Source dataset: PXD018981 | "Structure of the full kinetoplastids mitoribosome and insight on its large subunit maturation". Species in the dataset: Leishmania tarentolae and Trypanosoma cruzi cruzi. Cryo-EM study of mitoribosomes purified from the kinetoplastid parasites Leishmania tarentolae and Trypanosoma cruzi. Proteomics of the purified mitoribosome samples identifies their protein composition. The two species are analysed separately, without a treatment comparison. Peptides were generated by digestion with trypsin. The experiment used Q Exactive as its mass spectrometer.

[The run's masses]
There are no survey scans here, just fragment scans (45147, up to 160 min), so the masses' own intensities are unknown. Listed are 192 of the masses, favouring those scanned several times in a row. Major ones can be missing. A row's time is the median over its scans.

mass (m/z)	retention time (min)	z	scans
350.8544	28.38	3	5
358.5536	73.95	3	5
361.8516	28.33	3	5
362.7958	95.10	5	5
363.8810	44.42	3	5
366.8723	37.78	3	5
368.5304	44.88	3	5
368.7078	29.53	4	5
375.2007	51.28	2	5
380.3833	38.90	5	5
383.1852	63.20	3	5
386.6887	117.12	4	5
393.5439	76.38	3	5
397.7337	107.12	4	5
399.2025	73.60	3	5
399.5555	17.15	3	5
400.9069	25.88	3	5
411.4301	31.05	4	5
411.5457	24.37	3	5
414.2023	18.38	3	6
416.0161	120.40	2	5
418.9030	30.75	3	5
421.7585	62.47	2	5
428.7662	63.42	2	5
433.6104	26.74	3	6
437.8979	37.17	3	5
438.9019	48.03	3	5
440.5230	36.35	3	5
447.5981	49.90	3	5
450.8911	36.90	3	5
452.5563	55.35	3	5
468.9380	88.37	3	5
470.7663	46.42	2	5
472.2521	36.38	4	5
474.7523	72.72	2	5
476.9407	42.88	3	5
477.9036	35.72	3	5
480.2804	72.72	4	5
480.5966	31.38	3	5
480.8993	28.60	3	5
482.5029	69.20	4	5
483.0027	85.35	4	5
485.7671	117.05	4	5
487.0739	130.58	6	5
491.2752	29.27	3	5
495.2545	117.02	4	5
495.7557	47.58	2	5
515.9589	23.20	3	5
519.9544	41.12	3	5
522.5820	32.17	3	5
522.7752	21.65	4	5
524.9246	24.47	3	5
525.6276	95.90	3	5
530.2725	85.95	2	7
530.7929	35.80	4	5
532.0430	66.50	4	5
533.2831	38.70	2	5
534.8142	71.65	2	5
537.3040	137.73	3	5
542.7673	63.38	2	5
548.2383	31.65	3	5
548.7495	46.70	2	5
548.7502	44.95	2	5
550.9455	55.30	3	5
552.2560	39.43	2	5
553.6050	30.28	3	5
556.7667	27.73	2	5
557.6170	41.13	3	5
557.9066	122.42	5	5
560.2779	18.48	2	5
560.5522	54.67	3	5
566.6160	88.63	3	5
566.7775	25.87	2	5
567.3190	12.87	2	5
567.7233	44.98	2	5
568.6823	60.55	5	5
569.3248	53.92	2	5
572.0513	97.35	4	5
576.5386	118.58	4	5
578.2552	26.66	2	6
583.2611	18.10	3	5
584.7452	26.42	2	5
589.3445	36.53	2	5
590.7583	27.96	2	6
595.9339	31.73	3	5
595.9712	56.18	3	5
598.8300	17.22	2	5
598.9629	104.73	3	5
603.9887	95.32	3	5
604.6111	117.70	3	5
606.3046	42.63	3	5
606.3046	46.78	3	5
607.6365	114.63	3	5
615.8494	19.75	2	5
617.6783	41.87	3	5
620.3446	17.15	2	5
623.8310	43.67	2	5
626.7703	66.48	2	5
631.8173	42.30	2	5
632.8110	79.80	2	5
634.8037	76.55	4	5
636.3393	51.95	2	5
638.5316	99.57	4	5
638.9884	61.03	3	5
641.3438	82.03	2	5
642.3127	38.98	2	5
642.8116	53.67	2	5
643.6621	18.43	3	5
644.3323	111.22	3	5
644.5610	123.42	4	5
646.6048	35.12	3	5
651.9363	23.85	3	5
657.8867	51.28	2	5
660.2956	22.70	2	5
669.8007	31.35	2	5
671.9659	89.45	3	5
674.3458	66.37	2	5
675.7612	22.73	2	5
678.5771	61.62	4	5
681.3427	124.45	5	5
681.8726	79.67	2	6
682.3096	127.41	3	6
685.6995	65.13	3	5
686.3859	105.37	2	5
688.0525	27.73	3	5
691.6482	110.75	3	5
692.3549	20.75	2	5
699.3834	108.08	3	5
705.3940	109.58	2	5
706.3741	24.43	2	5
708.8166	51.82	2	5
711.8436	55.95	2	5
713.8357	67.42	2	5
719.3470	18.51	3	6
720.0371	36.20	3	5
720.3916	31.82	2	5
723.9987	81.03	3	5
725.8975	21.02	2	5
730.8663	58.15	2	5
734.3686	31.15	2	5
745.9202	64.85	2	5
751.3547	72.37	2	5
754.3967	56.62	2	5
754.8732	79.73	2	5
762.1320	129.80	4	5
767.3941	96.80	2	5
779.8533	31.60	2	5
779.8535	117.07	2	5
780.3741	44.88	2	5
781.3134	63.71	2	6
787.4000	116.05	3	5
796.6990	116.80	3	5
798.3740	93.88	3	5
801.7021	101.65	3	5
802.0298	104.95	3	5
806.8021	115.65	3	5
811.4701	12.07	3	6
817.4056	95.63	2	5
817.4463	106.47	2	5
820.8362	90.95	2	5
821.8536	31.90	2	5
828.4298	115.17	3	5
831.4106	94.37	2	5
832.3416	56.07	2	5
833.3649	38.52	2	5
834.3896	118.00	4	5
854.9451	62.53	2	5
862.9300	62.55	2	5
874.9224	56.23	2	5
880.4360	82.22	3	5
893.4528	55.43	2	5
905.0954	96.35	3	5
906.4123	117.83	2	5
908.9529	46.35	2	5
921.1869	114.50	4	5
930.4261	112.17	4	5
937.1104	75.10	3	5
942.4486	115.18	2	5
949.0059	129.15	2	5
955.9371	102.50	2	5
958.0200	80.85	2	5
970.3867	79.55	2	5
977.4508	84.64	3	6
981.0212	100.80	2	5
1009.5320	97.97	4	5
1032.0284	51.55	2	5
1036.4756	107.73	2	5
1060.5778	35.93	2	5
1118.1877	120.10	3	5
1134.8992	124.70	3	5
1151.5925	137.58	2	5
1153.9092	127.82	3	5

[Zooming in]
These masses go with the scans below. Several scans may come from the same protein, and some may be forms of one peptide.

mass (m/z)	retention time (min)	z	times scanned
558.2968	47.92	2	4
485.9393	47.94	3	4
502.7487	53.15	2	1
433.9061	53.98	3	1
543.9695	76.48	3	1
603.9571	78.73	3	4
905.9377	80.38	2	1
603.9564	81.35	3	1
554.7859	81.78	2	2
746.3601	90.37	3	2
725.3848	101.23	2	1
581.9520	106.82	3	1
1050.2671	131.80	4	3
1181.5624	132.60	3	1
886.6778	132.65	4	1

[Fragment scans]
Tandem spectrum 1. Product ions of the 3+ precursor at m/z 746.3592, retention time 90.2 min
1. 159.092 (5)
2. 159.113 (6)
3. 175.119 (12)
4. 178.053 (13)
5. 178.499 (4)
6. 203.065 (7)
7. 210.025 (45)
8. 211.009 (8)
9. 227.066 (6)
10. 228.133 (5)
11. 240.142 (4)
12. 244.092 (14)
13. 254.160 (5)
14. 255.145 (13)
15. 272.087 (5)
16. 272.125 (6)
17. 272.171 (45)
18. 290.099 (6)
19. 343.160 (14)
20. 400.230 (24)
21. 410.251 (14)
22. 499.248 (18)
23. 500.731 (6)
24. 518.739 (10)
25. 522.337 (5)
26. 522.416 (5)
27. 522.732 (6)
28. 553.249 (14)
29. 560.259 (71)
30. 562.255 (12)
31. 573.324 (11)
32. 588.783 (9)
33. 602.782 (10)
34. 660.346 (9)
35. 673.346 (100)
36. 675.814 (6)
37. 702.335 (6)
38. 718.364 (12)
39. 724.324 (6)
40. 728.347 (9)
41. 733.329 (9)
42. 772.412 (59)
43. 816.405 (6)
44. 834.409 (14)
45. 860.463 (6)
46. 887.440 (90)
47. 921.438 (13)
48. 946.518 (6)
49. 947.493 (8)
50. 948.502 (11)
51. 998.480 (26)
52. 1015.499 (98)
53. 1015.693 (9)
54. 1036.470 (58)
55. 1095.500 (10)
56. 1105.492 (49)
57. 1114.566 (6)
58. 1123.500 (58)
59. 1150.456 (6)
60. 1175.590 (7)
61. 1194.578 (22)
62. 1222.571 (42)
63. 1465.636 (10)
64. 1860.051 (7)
Peak annotations: y1 = 175.12, int. SD = 203.07, int. VQ = 228.13, int. QD = 244.09, b2 = 254.16, y2-17 = 255.15, int. SSD-18 = 272.09, y4-17^2+ = 272.13, y2 = 272.17, int. SSD = 290.10, int. VQD = 343.16, y3 = 400.23, b4 = 410.25, y8-18^2+ = 499.25, b10^2+ = 518.74, b11-18^2+ = 553.25, y4 = 560.26, b11^2+ = 562.26, b12-18^2+ = 602.78, b6 = 660.35, y5 = 673.35, b13^2+ = 675.81, y12^2+ = 702.34, b14-18^2+ = 724.32, b14^2+ = 733.33, y6 = 772.41, b8-18 = 816.41, b8 = 834.41, y7 = 887.44, b9 = 921.44, y8-17 = 998.48, y8 = 1015.50, b10 = 1036.47, a11 = 1095.50, b11-18 = 1105.49, y9 = 1114.57, b11 = 1123.50, a12 = 1194.58, b12 = 1222.57
Interpretation: RPGVYSSSSDSVQDVLC(cam)QPR (very high)
Source protein: Uncharacterized protein (C3747_26g241, A0A2V2X530, Trypanosoma cruzi)

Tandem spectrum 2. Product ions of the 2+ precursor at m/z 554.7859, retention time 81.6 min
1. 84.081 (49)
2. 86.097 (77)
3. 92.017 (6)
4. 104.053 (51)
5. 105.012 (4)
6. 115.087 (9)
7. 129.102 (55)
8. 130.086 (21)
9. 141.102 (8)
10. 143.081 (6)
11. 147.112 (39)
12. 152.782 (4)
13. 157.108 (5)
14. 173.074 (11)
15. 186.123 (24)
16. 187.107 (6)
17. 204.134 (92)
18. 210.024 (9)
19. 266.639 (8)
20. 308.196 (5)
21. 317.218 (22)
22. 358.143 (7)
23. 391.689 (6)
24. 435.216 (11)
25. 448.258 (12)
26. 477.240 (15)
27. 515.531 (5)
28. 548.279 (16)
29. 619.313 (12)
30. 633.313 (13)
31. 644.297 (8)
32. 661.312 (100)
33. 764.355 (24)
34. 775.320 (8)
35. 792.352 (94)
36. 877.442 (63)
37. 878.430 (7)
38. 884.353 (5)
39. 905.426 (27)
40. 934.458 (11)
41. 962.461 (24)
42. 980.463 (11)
Peak annotations: imm(K-17) = 84.08, imm(L/I) = 86.10, imm(M) = 104.05, y1-18 = 129.10, y1-17 = 130.09, y1 = 147.11, y2-18 = 186.12, y2-17 = 187.11, y2 = 204.13, b4^2+ = 266.64, y3 = 317.22, int. PEM = 358.14, b3 = 435.22, y4 = 448.26, a5 = 633.31, b5 = 661.31, a6 = 764.36, b6-17 = 775.32, b6 = 792.35, a7 = 877.44, b7 = 905.43, y8-18 = 934.46, b8 = 962.46
Interpretation: RMFPEMIGK (very high)
Source protein: Chromosome passenger complex (CPC) protein INCENP N terminal (LtaPh_3539500, A0A640KUY9, Leishmania tarentolae)

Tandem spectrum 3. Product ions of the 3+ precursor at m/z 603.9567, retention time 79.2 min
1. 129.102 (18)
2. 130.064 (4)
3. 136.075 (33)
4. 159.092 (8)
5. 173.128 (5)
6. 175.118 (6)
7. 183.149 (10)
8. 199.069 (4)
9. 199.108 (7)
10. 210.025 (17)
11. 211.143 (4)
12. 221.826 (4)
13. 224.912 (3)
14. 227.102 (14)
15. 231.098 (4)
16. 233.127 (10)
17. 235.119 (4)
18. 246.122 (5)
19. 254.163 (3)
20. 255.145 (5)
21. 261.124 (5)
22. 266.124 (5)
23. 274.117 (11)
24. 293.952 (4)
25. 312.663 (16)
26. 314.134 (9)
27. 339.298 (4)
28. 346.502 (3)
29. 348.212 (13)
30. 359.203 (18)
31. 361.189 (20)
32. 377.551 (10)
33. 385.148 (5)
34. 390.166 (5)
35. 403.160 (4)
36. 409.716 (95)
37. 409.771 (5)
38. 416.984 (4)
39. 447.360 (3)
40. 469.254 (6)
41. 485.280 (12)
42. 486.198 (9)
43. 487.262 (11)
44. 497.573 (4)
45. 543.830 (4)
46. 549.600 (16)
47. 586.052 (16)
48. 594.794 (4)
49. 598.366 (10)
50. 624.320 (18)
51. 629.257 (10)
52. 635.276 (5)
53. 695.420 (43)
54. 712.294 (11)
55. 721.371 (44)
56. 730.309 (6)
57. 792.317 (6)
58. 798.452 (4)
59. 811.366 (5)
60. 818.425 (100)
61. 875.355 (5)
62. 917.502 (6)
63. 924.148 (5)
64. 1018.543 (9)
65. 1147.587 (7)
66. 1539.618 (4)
Peak annotations: imm(Y) = 136.08, imm(W) = 159.09, y1 = 175.12, int. PE-28 = 199.11, int. PE = 227.10, int. ET = 231.10, a2 = 233.13, int. PH = 235.12, int. SW-28 = 246.12, b2 = 261.12, int. HQ = 266.12, int. SW = 274.12, y5^2+ = 312.66, int. PES = 314.13, y3 = 359.20, y6^2+ = 361.19, int. ESW-18 = 385.15, b3 = 390.17, int. ESW = 403.16, y7^2+ = 409.72, y4-18 = 469.25, y4 = 487.26, y14^3+ = 549.60, y5 = 624.32, int. PESWE = 629.26, y6 = 721.37, b6 = 792.32, y7 = 818.43, b7-18 = 875.36, y8 = 917.50, y9 = 1018.54, y10 = 1147.59
Interpretation: YPESWETVPPHQPSR (very high)
Source protein: Uncharacterized protein (C3747_26g241, A0A2V2X530, Trypanosoma cruzi)

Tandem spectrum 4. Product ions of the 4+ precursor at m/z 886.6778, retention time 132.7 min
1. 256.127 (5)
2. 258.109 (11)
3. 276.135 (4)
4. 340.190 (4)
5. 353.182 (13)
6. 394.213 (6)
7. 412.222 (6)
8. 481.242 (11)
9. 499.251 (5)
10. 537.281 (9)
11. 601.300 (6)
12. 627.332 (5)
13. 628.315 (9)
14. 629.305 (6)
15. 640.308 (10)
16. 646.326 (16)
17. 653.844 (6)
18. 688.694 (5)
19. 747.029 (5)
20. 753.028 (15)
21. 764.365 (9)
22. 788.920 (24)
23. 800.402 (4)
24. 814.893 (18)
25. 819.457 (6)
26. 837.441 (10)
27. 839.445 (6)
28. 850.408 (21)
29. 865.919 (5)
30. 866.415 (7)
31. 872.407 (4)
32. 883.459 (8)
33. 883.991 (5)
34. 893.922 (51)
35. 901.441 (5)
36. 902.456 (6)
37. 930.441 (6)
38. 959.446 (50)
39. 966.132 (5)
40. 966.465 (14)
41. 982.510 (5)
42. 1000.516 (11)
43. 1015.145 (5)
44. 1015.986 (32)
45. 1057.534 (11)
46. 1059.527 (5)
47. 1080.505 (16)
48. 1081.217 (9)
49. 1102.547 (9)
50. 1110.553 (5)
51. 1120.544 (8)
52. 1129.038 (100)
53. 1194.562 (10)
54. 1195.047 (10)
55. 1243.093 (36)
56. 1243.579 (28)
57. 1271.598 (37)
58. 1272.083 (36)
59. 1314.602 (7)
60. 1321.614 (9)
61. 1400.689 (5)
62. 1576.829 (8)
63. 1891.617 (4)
Peak annotations: b2 = 258.11, int. QF = 276.14, int. PEI = 340.19, b3-18 = 353.18, int. PGTVG = 412.22, b4-18 = 481.24, b4 = 499.25, y5 = 537.28, b5-18 = 628.32, b5-17 = 629.31, b5 = 646.33, y21^3+ = 753.03, y14^2+ = 764.37, b7 = 800.40, y15^2+ = 814.89, y16^2+ = 850.41, y17^2+ = 893.92, b8 = 901.44, y8 = 930.44, y18^2+ = 959.45, y28^3+ = 966.13, y28^3+ 13C = 966.47, b9-18 = 982.51, b9 = 1000.52, y29^3+ = 1015.15, y19^2+ = 1015.99, b10 = 1057.53, y20^2+ = 1080.51, y21^2+ = 1129.04, y22^2+ = 1194.56, y23^2+ = 1243.09, y24^2+ = 1271.60, y12 = 1314.60
Interpretation: EQLQFPGTVGPMPEIMSATGRPAESYTEAYGAR at M+2 (very high)
Source protein: Uncharacterized protein (C3747_26g241, A0A2V2X530, Trypanosoma cruzi)

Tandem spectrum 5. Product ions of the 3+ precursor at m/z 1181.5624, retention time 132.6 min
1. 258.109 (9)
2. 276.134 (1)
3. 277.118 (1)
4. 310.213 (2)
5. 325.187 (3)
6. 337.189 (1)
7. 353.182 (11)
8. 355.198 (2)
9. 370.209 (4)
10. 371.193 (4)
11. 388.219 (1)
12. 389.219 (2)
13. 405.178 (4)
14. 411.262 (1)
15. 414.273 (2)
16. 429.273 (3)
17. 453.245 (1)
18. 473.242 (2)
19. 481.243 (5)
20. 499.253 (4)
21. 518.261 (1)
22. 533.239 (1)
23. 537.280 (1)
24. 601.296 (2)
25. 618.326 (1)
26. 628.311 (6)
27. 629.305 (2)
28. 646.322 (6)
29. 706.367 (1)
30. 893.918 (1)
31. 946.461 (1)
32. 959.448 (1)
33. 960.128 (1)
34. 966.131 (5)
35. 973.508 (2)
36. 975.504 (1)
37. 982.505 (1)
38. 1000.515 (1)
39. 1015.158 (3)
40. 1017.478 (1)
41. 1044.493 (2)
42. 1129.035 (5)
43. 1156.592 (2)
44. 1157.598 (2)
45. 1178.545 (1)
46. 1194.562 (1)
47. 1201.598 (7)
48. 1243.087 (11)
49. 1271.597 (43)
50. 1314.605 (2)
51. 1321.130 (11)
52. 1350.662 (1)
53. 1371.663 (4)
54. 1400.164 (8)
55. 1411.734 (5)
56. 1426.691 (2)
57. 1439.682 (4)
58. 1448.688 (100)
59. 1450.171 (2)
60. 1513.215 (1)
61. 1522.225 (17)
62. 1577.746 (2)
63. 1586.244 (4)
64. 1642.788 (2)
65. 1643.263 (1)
Peak annotations: b2 = 258.11, int. QF = 276.13, b3-18 = 353.18, int. PGTV = 355.20, int. QLQ = 370.21, b3 = 371.19, int. LQF = 389.22, b4-18 = 481.24, b4 = 499.25, y5 = 537.28, a5 = 618.33, b5-18 = 628.31, b5-17 = 629.31, b5 = 646.32, y17^2+ = 893.92, y18^2+ = 959.45, b9-18 = 982.51, b9 = 1000.52, y9 = 1017.48, y21^2+ = 1129.04, y22^2+ = 1194.56, y23^2+ = 1243.09, y24^2+ = 1271.60, y12 = 1314.61, y25^2+ = 1321.13, y26^2+ = 1371.66, y27^2+ = 1400.16, y28-18^2+ = 1439.68, y28^2+ = 1448.69, y29-18^2+ = 1513.22, y29^2+ = 1522.23, y30-17^2+ = 1577.75, y30^2+ = 1586.24, y31^2+ = 1642.79
Interpretation: EQLQFPGTVGPMPEIMSATGRPAESYTEAYGAR at M+1 (very high)
Source protein: Uncharacterized protein (C3747_26g241, A0A2V2X530, Trypanosoma cruzi)

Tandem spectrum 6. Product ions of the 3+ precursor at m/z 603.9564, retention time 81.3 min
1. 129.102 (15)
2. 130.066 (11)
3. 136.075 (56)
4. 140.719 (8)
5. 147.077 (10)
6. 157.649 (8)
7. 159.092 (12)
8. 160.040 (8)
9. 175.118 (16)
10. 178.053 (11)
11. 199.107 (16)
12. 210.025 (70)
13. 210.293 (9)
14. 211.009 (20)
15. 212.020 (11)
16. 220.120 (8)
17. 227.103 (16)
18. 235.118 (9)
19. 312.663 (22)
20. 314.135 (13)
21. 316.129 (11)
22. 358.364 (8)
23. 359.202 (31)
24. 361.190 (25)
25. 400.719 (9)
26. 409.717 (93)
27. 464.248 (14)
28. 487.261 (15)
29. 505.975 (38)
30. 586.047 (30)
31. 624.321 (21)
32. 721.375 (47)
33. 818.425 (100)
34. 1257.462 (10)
The same precursor as scan 3, but 2 min later. The peaks in common include that scan's y3, y4, y5, y5^2+, y6, y6^2+, y7 and y7^2+.
Peak annotations: imm(Y) = 136.08, imm(W) = 159.09, y1 = 175.12, int. PE-28 = 199.11, int. PE = 227.10, int. PH = 235.12, y5^2+ = 312.66, int. PES = 314.14, int. WE = 316.13, y3 = 359.20, y6^2+ = 361.19, y7^2+ = 409.72, y4 = 487.26, y5 = 624.32, y6 = 721.38, y7 = 818.43
Interpretation: YPESWETVPPHQPSR (high)
Source protein: Uncharacterized protein (C3747_26g241, A0A2V2X530, Trypanosoma cruzi)

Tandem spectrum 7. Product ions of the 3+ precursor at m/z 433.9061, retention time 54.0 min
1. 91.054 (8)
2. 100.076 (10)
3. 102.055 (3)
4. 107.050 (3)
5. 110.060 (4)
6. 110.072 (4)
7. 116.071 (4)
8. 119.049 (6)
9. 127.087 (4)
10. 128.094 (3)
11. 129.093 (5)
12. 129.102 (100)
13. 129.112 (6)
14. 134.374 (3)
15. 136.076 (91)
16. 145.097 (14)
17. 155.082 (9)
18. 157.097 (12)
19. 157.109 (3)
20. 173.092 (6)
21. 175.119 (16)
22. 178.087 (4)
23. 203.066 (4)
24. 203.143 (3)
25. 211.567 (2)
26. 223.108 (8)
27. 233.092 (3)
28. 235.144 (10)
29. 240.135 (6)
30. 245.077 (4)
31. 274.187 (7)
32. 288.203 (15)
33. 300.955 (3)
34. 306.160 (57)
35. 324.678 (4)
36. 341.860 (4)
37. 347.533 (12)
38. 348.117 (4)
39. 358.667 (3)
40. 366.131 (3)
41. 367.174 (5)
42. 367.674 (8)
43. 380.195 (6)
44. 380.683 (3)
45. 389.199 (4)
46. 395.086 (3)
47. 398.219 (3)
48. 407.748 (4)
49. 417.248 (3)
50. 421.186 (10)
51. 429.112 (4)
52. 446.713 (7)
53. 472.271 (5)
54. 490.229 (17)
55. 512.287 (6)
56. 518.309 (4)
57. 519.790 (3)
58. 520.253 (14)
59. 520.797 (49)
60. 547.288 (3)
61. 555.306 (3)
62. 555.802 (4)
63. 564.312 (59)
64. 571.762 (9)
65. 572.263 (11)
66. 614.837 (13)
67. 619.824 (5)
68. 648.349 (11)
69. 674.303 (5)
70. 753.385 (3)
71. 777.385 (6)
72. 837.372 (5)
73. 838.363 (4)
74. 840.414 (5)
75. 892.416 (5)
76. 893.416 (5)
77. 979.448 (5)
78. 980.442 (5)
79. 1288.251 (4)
Peak annotations: imm(E) = 102.06, imm(R) = 129.11, a2 = 145.10, b2-18 = 155.08, y1-18 = 157.11, b2 = 173.09, y1 = 175.12, y2 = 288.20, y8^3+ = 347.53, y6^2+ = 407.75, y3 = 417.25, y7^2+ = 472.27, y8-17^2+ = 512.29, y8^2+ = 520.80, y9-18^2+ = 555.31, y9-17^2+ = 555.80, y9^2+ = 564.31, y10^2+ = 614.84, int. PERLQE = 753.39
Interpretation: ATSPERLQELR (very high)
Source protein: Uncharacterized protein (C3747_26g241, A0A2V2X530, Trypanosoma cruzi)
Probably co-isolated: GVYSDEKVDMR [z=3] - b2 = 157.10, y2 = 306.16, y3 = 421.19, y4 = 520.25, y5 = 648.35, y7 = 892.42, y8 = 979.45

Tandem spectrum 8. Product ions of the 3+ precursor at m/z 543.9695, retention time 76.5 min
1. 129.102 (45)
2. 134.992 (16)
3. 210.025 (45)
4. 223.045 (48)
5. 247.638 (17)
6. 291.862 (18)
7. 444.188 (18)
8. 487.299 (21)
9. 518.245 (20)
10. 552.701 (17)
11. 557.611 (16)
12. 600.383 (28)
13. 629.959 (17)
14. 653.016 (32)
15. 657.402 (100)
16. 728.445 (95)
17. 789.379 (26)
Peak annotations: y4 = 487.30, y5 = 600.38, y6 = 657.40, y7 = 728.45, b8 = 789.38
Interpretation: QSTKDAGTIAGLNVVR (high)
Source protein: Heat shock protein (grp78, Q26924, Trypanosoma cruzi)

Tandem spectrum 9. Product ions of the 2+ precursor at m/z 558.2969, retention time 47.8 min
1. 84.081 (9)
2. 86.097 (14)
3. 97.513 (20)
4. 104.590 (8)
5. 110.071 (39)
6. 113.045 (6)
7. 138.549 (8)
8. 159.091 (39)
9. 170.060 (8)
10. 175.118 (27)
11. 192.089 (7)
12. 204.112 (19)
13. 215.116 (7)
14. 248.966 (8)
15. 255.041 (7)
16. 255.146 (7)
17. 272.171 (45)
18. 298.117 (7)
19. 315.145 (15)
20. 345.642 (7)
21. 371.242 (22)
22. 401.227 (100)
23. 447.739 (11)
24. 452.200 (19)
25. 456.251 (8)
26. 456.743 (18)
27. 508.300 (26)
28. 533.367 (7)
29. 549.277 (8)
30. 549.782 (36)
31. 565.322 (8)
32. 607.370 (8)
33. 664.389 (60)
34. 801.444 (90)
Peak annotations: -
Interpretation: unknown

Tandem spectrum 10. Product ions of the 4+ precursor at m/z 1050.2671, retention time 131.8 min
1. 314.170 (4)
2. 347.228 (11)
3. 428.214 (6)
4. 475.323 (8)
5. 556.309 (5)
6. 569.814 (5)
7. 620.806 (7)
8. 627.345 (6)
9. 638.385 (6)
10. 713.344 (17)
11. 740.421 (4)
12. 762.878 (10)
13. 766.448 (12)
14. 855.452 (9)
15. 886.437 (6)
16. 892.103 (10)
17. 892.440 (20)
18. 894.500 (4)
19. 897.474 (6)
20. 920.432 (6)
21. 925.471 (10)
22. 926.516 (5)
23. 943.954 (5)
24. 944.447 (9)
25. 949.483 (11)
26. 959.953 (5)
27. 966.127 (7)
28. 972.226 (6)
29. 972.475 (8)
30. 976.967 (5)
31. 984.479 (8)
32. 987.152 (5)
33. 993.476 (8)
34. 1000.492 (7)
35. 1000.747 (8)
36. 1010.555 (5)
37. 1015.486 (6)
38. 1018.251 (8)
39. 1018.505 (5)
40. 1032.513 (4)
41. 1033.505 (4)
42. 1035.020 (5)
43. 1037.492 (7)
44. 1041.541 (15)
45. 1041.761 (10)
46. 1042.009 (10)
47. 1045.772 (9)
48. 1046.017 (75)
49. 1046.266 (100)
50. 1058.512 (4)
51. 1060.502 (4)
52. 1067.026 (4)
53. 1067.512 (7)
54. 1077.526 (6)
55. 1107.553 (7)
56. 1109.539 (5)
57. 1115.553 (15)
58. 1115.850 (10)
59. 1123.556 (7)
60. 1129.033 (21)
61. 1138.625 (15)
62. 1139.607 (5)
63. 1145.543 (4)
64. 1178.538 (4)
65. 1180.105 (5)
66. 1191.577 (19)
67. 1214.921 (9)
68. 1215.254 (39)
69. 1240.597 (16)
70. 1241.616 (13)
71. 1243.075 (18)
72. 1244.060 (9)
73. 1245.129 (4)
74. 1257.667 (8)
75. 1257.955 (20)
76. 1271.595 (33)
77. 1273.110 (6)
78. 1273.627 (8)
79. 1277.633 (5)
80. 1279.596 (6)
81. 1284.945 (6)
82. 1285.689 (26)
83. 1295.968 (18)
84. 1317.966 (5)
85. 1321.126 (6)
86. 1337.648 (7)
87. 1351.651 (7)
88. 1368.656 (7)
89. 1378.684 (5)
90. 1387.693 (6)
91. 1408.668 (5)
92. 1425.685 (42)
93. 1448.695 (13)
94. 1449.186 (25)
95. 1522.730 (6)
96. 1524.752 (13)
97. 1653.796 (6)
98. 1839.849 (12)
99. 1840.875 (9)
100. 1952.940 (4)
Peak annotations: b9^2+ = 569.81, b7 = 897.47, b8 = 1010.56, p-17^4+ = 1045.77, p-17^4+ 13C = 1046.02, p-17^4+ 13C2 = 1046.27, y21^2+ = 1129.03, b9 = 1138.63, b22-18^2+ = 1240.60, y23^2+ = 1243.08, y24^2+ = 1271.60, b10 = 1285.69, b36^3+ = 1317.97, y25^2+ = 1321.13
Interpretation: LQELREQLQFP(ox)GTVGPMPEIMSATGRPAESYTEAYGAR at M+1 (very low); alternatively LQELREQLQFPGTVGPM(ox)PEIMSATGRPAESYTEAYGAR at M+1 (very low)
Source protein: Uncharacterized protein (C3747_26g241, A0A2V2X530, Trypanosoma cruzi), if the peptide is right

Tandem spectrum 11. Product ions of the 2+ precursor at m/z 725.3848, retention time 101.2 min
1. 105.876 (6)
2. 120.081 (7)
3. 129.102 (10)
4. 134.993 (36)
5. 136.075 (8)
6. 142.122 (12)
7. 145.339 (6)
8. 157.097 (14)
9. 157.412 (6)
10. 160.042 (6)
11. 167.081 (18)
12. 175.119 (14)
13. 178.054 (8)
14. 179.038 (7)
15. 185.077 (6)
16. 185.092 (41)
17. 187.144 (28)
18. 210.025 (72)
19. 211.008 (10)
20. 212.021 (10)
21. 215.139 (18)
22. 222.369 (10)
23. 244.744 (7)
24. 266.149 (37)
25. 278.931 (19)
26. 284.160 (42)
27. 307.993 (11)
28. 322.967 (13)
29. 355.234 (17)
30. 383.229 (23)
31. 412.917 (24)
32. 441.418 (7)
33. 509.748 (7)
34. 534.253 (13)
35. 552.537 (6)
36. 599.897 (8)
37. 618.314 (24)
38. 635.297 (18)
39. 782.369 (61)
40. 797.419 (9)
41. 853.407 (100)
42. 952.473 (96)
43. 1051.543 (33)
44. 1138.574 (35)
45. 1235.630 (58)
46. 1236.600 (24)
Peak annotations: imm(F) = 120.08, int. PS-28 = 157.10, int. PS-18 = 167.08, y1 = 175.12, int. PS = 185.09, a2 = 187.14, b2 = 215.14, int. PSV-18 = 266.15, int. PSV = 284.16, int. PSVV = 383.23, y4 = 534.25, y11^2+ = 618.31, y5 = 635.30, y6 = 782.37, y7 = 853.41, y8 = 952.47, y9 = 1051.54, y10 = 1138.57, y11 = 1235.63
Interpretation: ITPSVVAFTETER (very high)
Source protein: Heat shock protein (grp78, Q26924, Trypanosoma cruzi)

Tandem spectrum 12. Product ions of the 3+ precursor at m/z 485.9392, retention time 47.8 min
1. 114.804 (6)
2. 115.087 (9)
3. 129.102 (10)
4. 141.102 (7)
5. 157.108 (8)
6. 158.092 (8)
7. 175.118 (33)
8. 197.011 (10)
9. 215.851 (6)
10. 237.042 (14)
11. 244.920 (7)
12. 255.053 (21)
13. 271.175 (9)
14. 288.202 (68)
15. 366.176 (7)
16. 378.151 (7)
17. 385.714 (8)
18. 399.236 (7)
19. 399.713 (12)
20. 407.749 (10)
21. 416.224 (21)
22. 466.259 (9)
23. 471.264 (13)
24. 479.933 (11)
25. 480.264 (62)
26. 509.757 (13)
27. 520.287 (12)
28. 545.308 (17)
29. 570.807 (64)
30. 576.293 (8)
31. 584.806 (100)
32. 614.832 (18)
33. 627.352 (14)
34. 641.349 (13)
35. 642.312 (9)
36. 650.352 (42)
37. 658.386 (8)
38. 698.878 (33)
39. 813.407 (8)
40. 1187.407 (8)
Relative to scan 7, the neutral mass is about 156.10 Da heavier. The peaks in common include scan 7's y1, y2, y6^2+ and y10^2+.
Peak annotations: y1-18 = 157.11, y1-17 = 158.09, y1 = 175.12, y2-17 = 271.18, y2 = 288.20, y3-18 = 399.24, b7^2+ = 399.71, y6^2+ = 407.75, b4 = 416.22, p-18^3+ = 479.93, p-17^3+ = 480.26, b9^2+ = 520.29, y4 = 545.31, b10-17^2+ = 576.29, b10^2+ = 584.81, y10^2+ = 614.83, b11^2+ = 641.35, b6 = 642.31, y11^2+ = 650.35, y5 = 658.39
Interpretation: RATSPERLQELR (very high)
Source protein: Uncharacterized protein (C3747_26g241, A0A2V2X530, Trypanosoma cruzi)

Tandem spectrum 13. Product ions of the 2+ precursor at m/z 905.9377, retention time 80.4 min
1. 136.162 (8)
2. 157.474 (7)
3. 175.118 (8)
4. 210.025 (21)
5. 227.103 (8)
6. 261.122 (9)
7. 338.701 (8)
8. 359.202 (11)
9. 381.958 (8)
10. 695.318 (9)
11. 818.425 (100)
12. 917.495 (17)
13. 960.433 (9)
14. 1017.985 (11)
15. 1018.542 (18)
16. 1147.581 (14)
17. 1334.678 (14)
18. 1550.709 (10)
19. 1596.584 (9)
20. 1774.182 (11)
Peak annotations: y1 = 175.12, int. PE = 227.10, b2 = 261.12, y3 = 359.20, y7 = 818.43, y8 = 917.50, y9 = 1018.54, y10 = 1147.58
Interpretation: YPESWETVPPHQPSR at M+1 (very high)
Source protein: Uncharacterized protein (C3747_26g241, A0A2V2X530, Trypanosoma cruzi)

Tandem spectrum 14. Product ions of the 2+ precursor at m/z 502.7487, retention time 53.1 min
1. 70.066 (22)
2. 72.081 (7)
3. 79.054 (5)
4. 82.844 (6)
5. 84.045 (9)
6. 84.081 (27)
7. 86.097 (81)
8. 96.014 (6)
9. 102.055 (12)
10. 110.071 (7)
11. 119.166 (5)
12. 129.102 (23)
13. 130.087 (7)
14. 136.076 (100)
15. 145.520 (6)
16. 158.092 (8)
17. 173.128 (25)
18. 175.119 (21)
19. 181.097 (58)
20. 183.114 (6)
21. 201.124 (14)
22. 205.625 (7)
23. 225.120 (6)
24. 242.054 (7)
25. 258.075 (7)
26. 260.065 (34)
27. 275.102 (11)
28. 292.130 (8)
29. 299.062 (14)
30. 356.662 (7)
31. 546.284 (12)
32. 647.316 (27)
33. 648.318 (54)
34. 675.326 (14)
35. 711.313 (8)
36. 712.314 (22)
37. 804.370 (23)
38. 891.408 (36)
Peak annotations: imm(E-18) = 84.05, imm(L/I) = 86.10, imm(E) = 102.06, y1-17 = 158.09, a2 = 173.13, y1 = 175.12, b2-18 = 183.11, b2 = 201.12, y4 = 546.28, y5 = 675.33, y6 = 804.37, y7 = 891.41
Interpretation: LSEEEIER (high)
Source protein: Heat shock protein (grp78, Q26924, Trypanosoma cruzi)

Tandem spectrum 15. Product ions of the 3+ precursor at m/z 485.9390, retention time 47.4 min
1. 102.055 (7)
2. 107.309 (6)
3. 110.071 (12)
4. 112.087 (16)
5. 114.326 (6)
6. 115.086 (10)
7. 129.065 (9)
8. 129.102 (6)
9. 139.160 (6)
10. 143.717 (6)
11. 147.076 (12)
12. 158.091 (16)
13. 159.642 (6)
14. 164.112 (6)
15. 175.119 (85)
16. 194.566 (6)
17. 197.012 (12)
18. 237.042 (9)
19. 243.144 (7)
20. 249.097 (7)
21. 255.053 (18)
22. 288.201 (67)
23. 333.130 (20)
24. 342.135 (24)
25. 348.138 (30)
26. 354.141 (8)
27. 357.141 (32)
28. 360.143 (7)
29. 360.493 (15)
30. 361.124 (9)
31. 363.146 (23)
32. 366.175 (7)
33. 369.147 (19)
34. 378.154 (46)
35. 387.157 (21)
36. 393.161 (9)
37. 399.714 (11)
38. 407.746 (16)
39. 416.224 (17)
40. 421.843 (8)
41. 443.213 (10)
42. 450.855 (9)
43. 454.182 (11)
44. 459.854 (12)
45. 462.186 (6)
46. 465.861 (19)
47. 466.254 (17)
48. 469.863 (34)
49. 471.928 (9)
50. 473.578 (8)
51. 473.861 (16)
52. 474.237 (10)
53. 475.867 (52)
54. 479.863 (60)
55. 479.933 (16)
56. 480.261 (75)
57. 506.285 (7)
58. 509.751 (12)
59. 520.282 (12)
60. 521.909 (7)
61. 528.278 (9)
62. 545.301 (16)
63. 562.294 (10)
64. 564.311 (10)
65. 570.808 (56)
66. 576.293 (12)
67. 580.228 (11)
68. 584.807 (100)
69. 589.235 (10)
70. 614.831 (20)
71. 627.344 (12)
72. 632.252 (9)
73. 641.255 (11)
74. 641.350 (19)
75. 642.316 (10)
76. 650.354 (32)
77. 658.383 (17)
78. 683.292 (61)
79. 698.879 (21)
The same precursor as scan 12 and at about the same time. Shared peaks include scan 12's b11^2+, y1, y2, y4, y5, y6^2+, y10^2+ and y11^2+.
Peak annotations: imm(E) = 102.06, imm(R-17) = 112.09, y1-17 = 158.09, y1 = 175.12, y2 = 288.20, b7^2+ = 399.71, y6^2+ = 407.75, b4 = 416.22, p-18^3+ = 479.93, p-17^3+ = 480.26, b9^2+ = 520.28, y4-17 = 528.28, y4 = 545.30, y9^2+ = 564.31, b10-17^2+ = 576.29, b10^2+ = 584.81, y10^2+ = 614.83, b11^2+ = 641.35, b6 = 642.32, y11^2+ = 650.35, y5 = 658.38
Interpretation: RATSPERLQELR (very high)
Source protein: Uncharacterized protein (C3747_26g241, A0A2V2X530, Trypanosoma cruzi)

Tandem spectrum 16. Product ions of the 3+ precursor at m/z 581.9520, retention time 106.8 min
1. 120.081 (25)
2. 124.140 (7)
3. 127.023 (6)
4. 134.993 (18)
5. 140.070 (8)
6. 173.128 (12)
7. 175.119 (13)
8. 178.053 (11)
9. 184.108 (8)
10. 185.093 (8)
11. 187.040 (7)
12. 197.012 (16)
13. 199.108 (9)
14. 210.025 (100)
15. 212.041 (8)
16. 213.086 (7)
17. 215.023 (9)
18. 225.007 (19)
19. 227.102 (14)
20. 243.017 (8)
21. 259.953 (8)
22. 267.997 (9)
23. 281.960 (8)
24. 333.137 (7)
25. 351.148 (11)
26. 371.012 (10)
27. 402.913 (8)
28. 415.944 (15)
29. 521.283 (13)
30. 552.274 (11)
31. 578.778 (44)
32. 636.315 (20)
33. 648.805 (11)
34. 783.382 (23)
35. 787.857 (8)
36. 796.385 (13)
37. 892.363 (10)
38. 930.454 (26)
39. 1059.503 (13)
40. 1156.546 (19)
Peak annotations: imm(F) = 120.08, y1 = 175.12, b2-17 = 213.09, y4 = 521.28, y9^2+ = 578.78, y5 = 636.32, y11-18^2+ = 648.81, y6 = 783.38, b8-18 = 796.39, y7 = 930.45, y8 = 1059.50, y9 = 1156.55
Interpretation: QTSLGTPEFFDMSKR (very high)
Source protein: Chromosome passenger complex (CPC) protein INCENP N terminal (LtaPh_3539500, A0A640KUY9, Leishmania tarentolae)

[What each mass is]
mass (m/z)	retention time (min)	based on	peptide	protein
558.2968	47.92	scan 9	unlabelled	-
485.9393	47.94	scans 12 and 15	RATSPERLQELR	Uncharacterized protein (A0A2V2X530)
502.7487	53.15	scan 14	LSEEEIER	grp78
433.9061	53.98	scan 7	ATSPERLQELR	Uncharacterized protein (A0A2V2X530)
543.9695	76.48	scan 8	QSTKDAGTIAGLNVVR	grp78
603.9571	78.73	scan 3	YPESWETVPPHQPSR	Uncharacterized protein (A0A2V2X530)
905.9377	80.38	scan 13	YPESWETVPPHQPSR at M+1	Uncharacterized protein (A0A2V2X530)
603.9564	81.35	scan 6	YPESWETVPPHQPSR	Uncharacterized protein (A0A2V2X530)
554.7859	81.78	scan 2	RMFPEMIGK	Chromosome passenger complex (CPC) protein INCENP N terminal (A0A640KUY9)
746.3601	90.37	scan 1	RPGVYSSSSDSVQDVLC(cam)QPR	Uncharacterized protein (A0A2V2X530)
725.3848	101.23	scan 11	ITPSVVAFTETER	grp78
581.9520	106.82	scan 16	QTSLGTPEFFDMSKR	Chromosome passenger complex (CPC) protein INCENP N terminal (A0A640KUY9)
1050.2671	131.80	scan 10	LQELREQLQFP(ox)GTVGPMPEIMSATGRPAESYTEAYGAR at M+1 (only a guess)	Uncharacterized protein (A0A2V2X530), if the peptide is right
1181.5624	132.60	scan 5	EQLQFPGTVGPMPEIMSATGRPAESYTEAYGAR at M+1	Uncharacterized protein (A0A2V2X530)
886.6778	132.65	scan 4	EQLQFPGTVGPMPEIMSATGRPAESYTEAYGAR at M+2	Uncharacterized protein (A0A2V2X530)

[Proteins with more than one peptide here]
- Scans 1, 3, 4, 5, 6, 7, 12, 13 and 15: 5 peptides of Uncharacterized protein (C3747_26g241, A0A2V2X530, Trypanosoma cruzi). These scans cover residues 70-134 and 139-153 of its 156 residues. Scan 10 may belong here too.
- Scans 2 and 16: 2 peptides of Chromosome passenger complex (CPC) protein INCENP N terminal (LtaPh_3539500, A0A640KUY9, Leishmania tarentolae). These scans cover residues 240-254 and 407-415 of its 604 residues.
- Scans 8, 11 and 14: 3 peptides of Heat shock protein (grp78, Q26924, Trypanosoma cruzi). These scans cover residues 60-72, 180-195 and 532-539 of its 652 residues.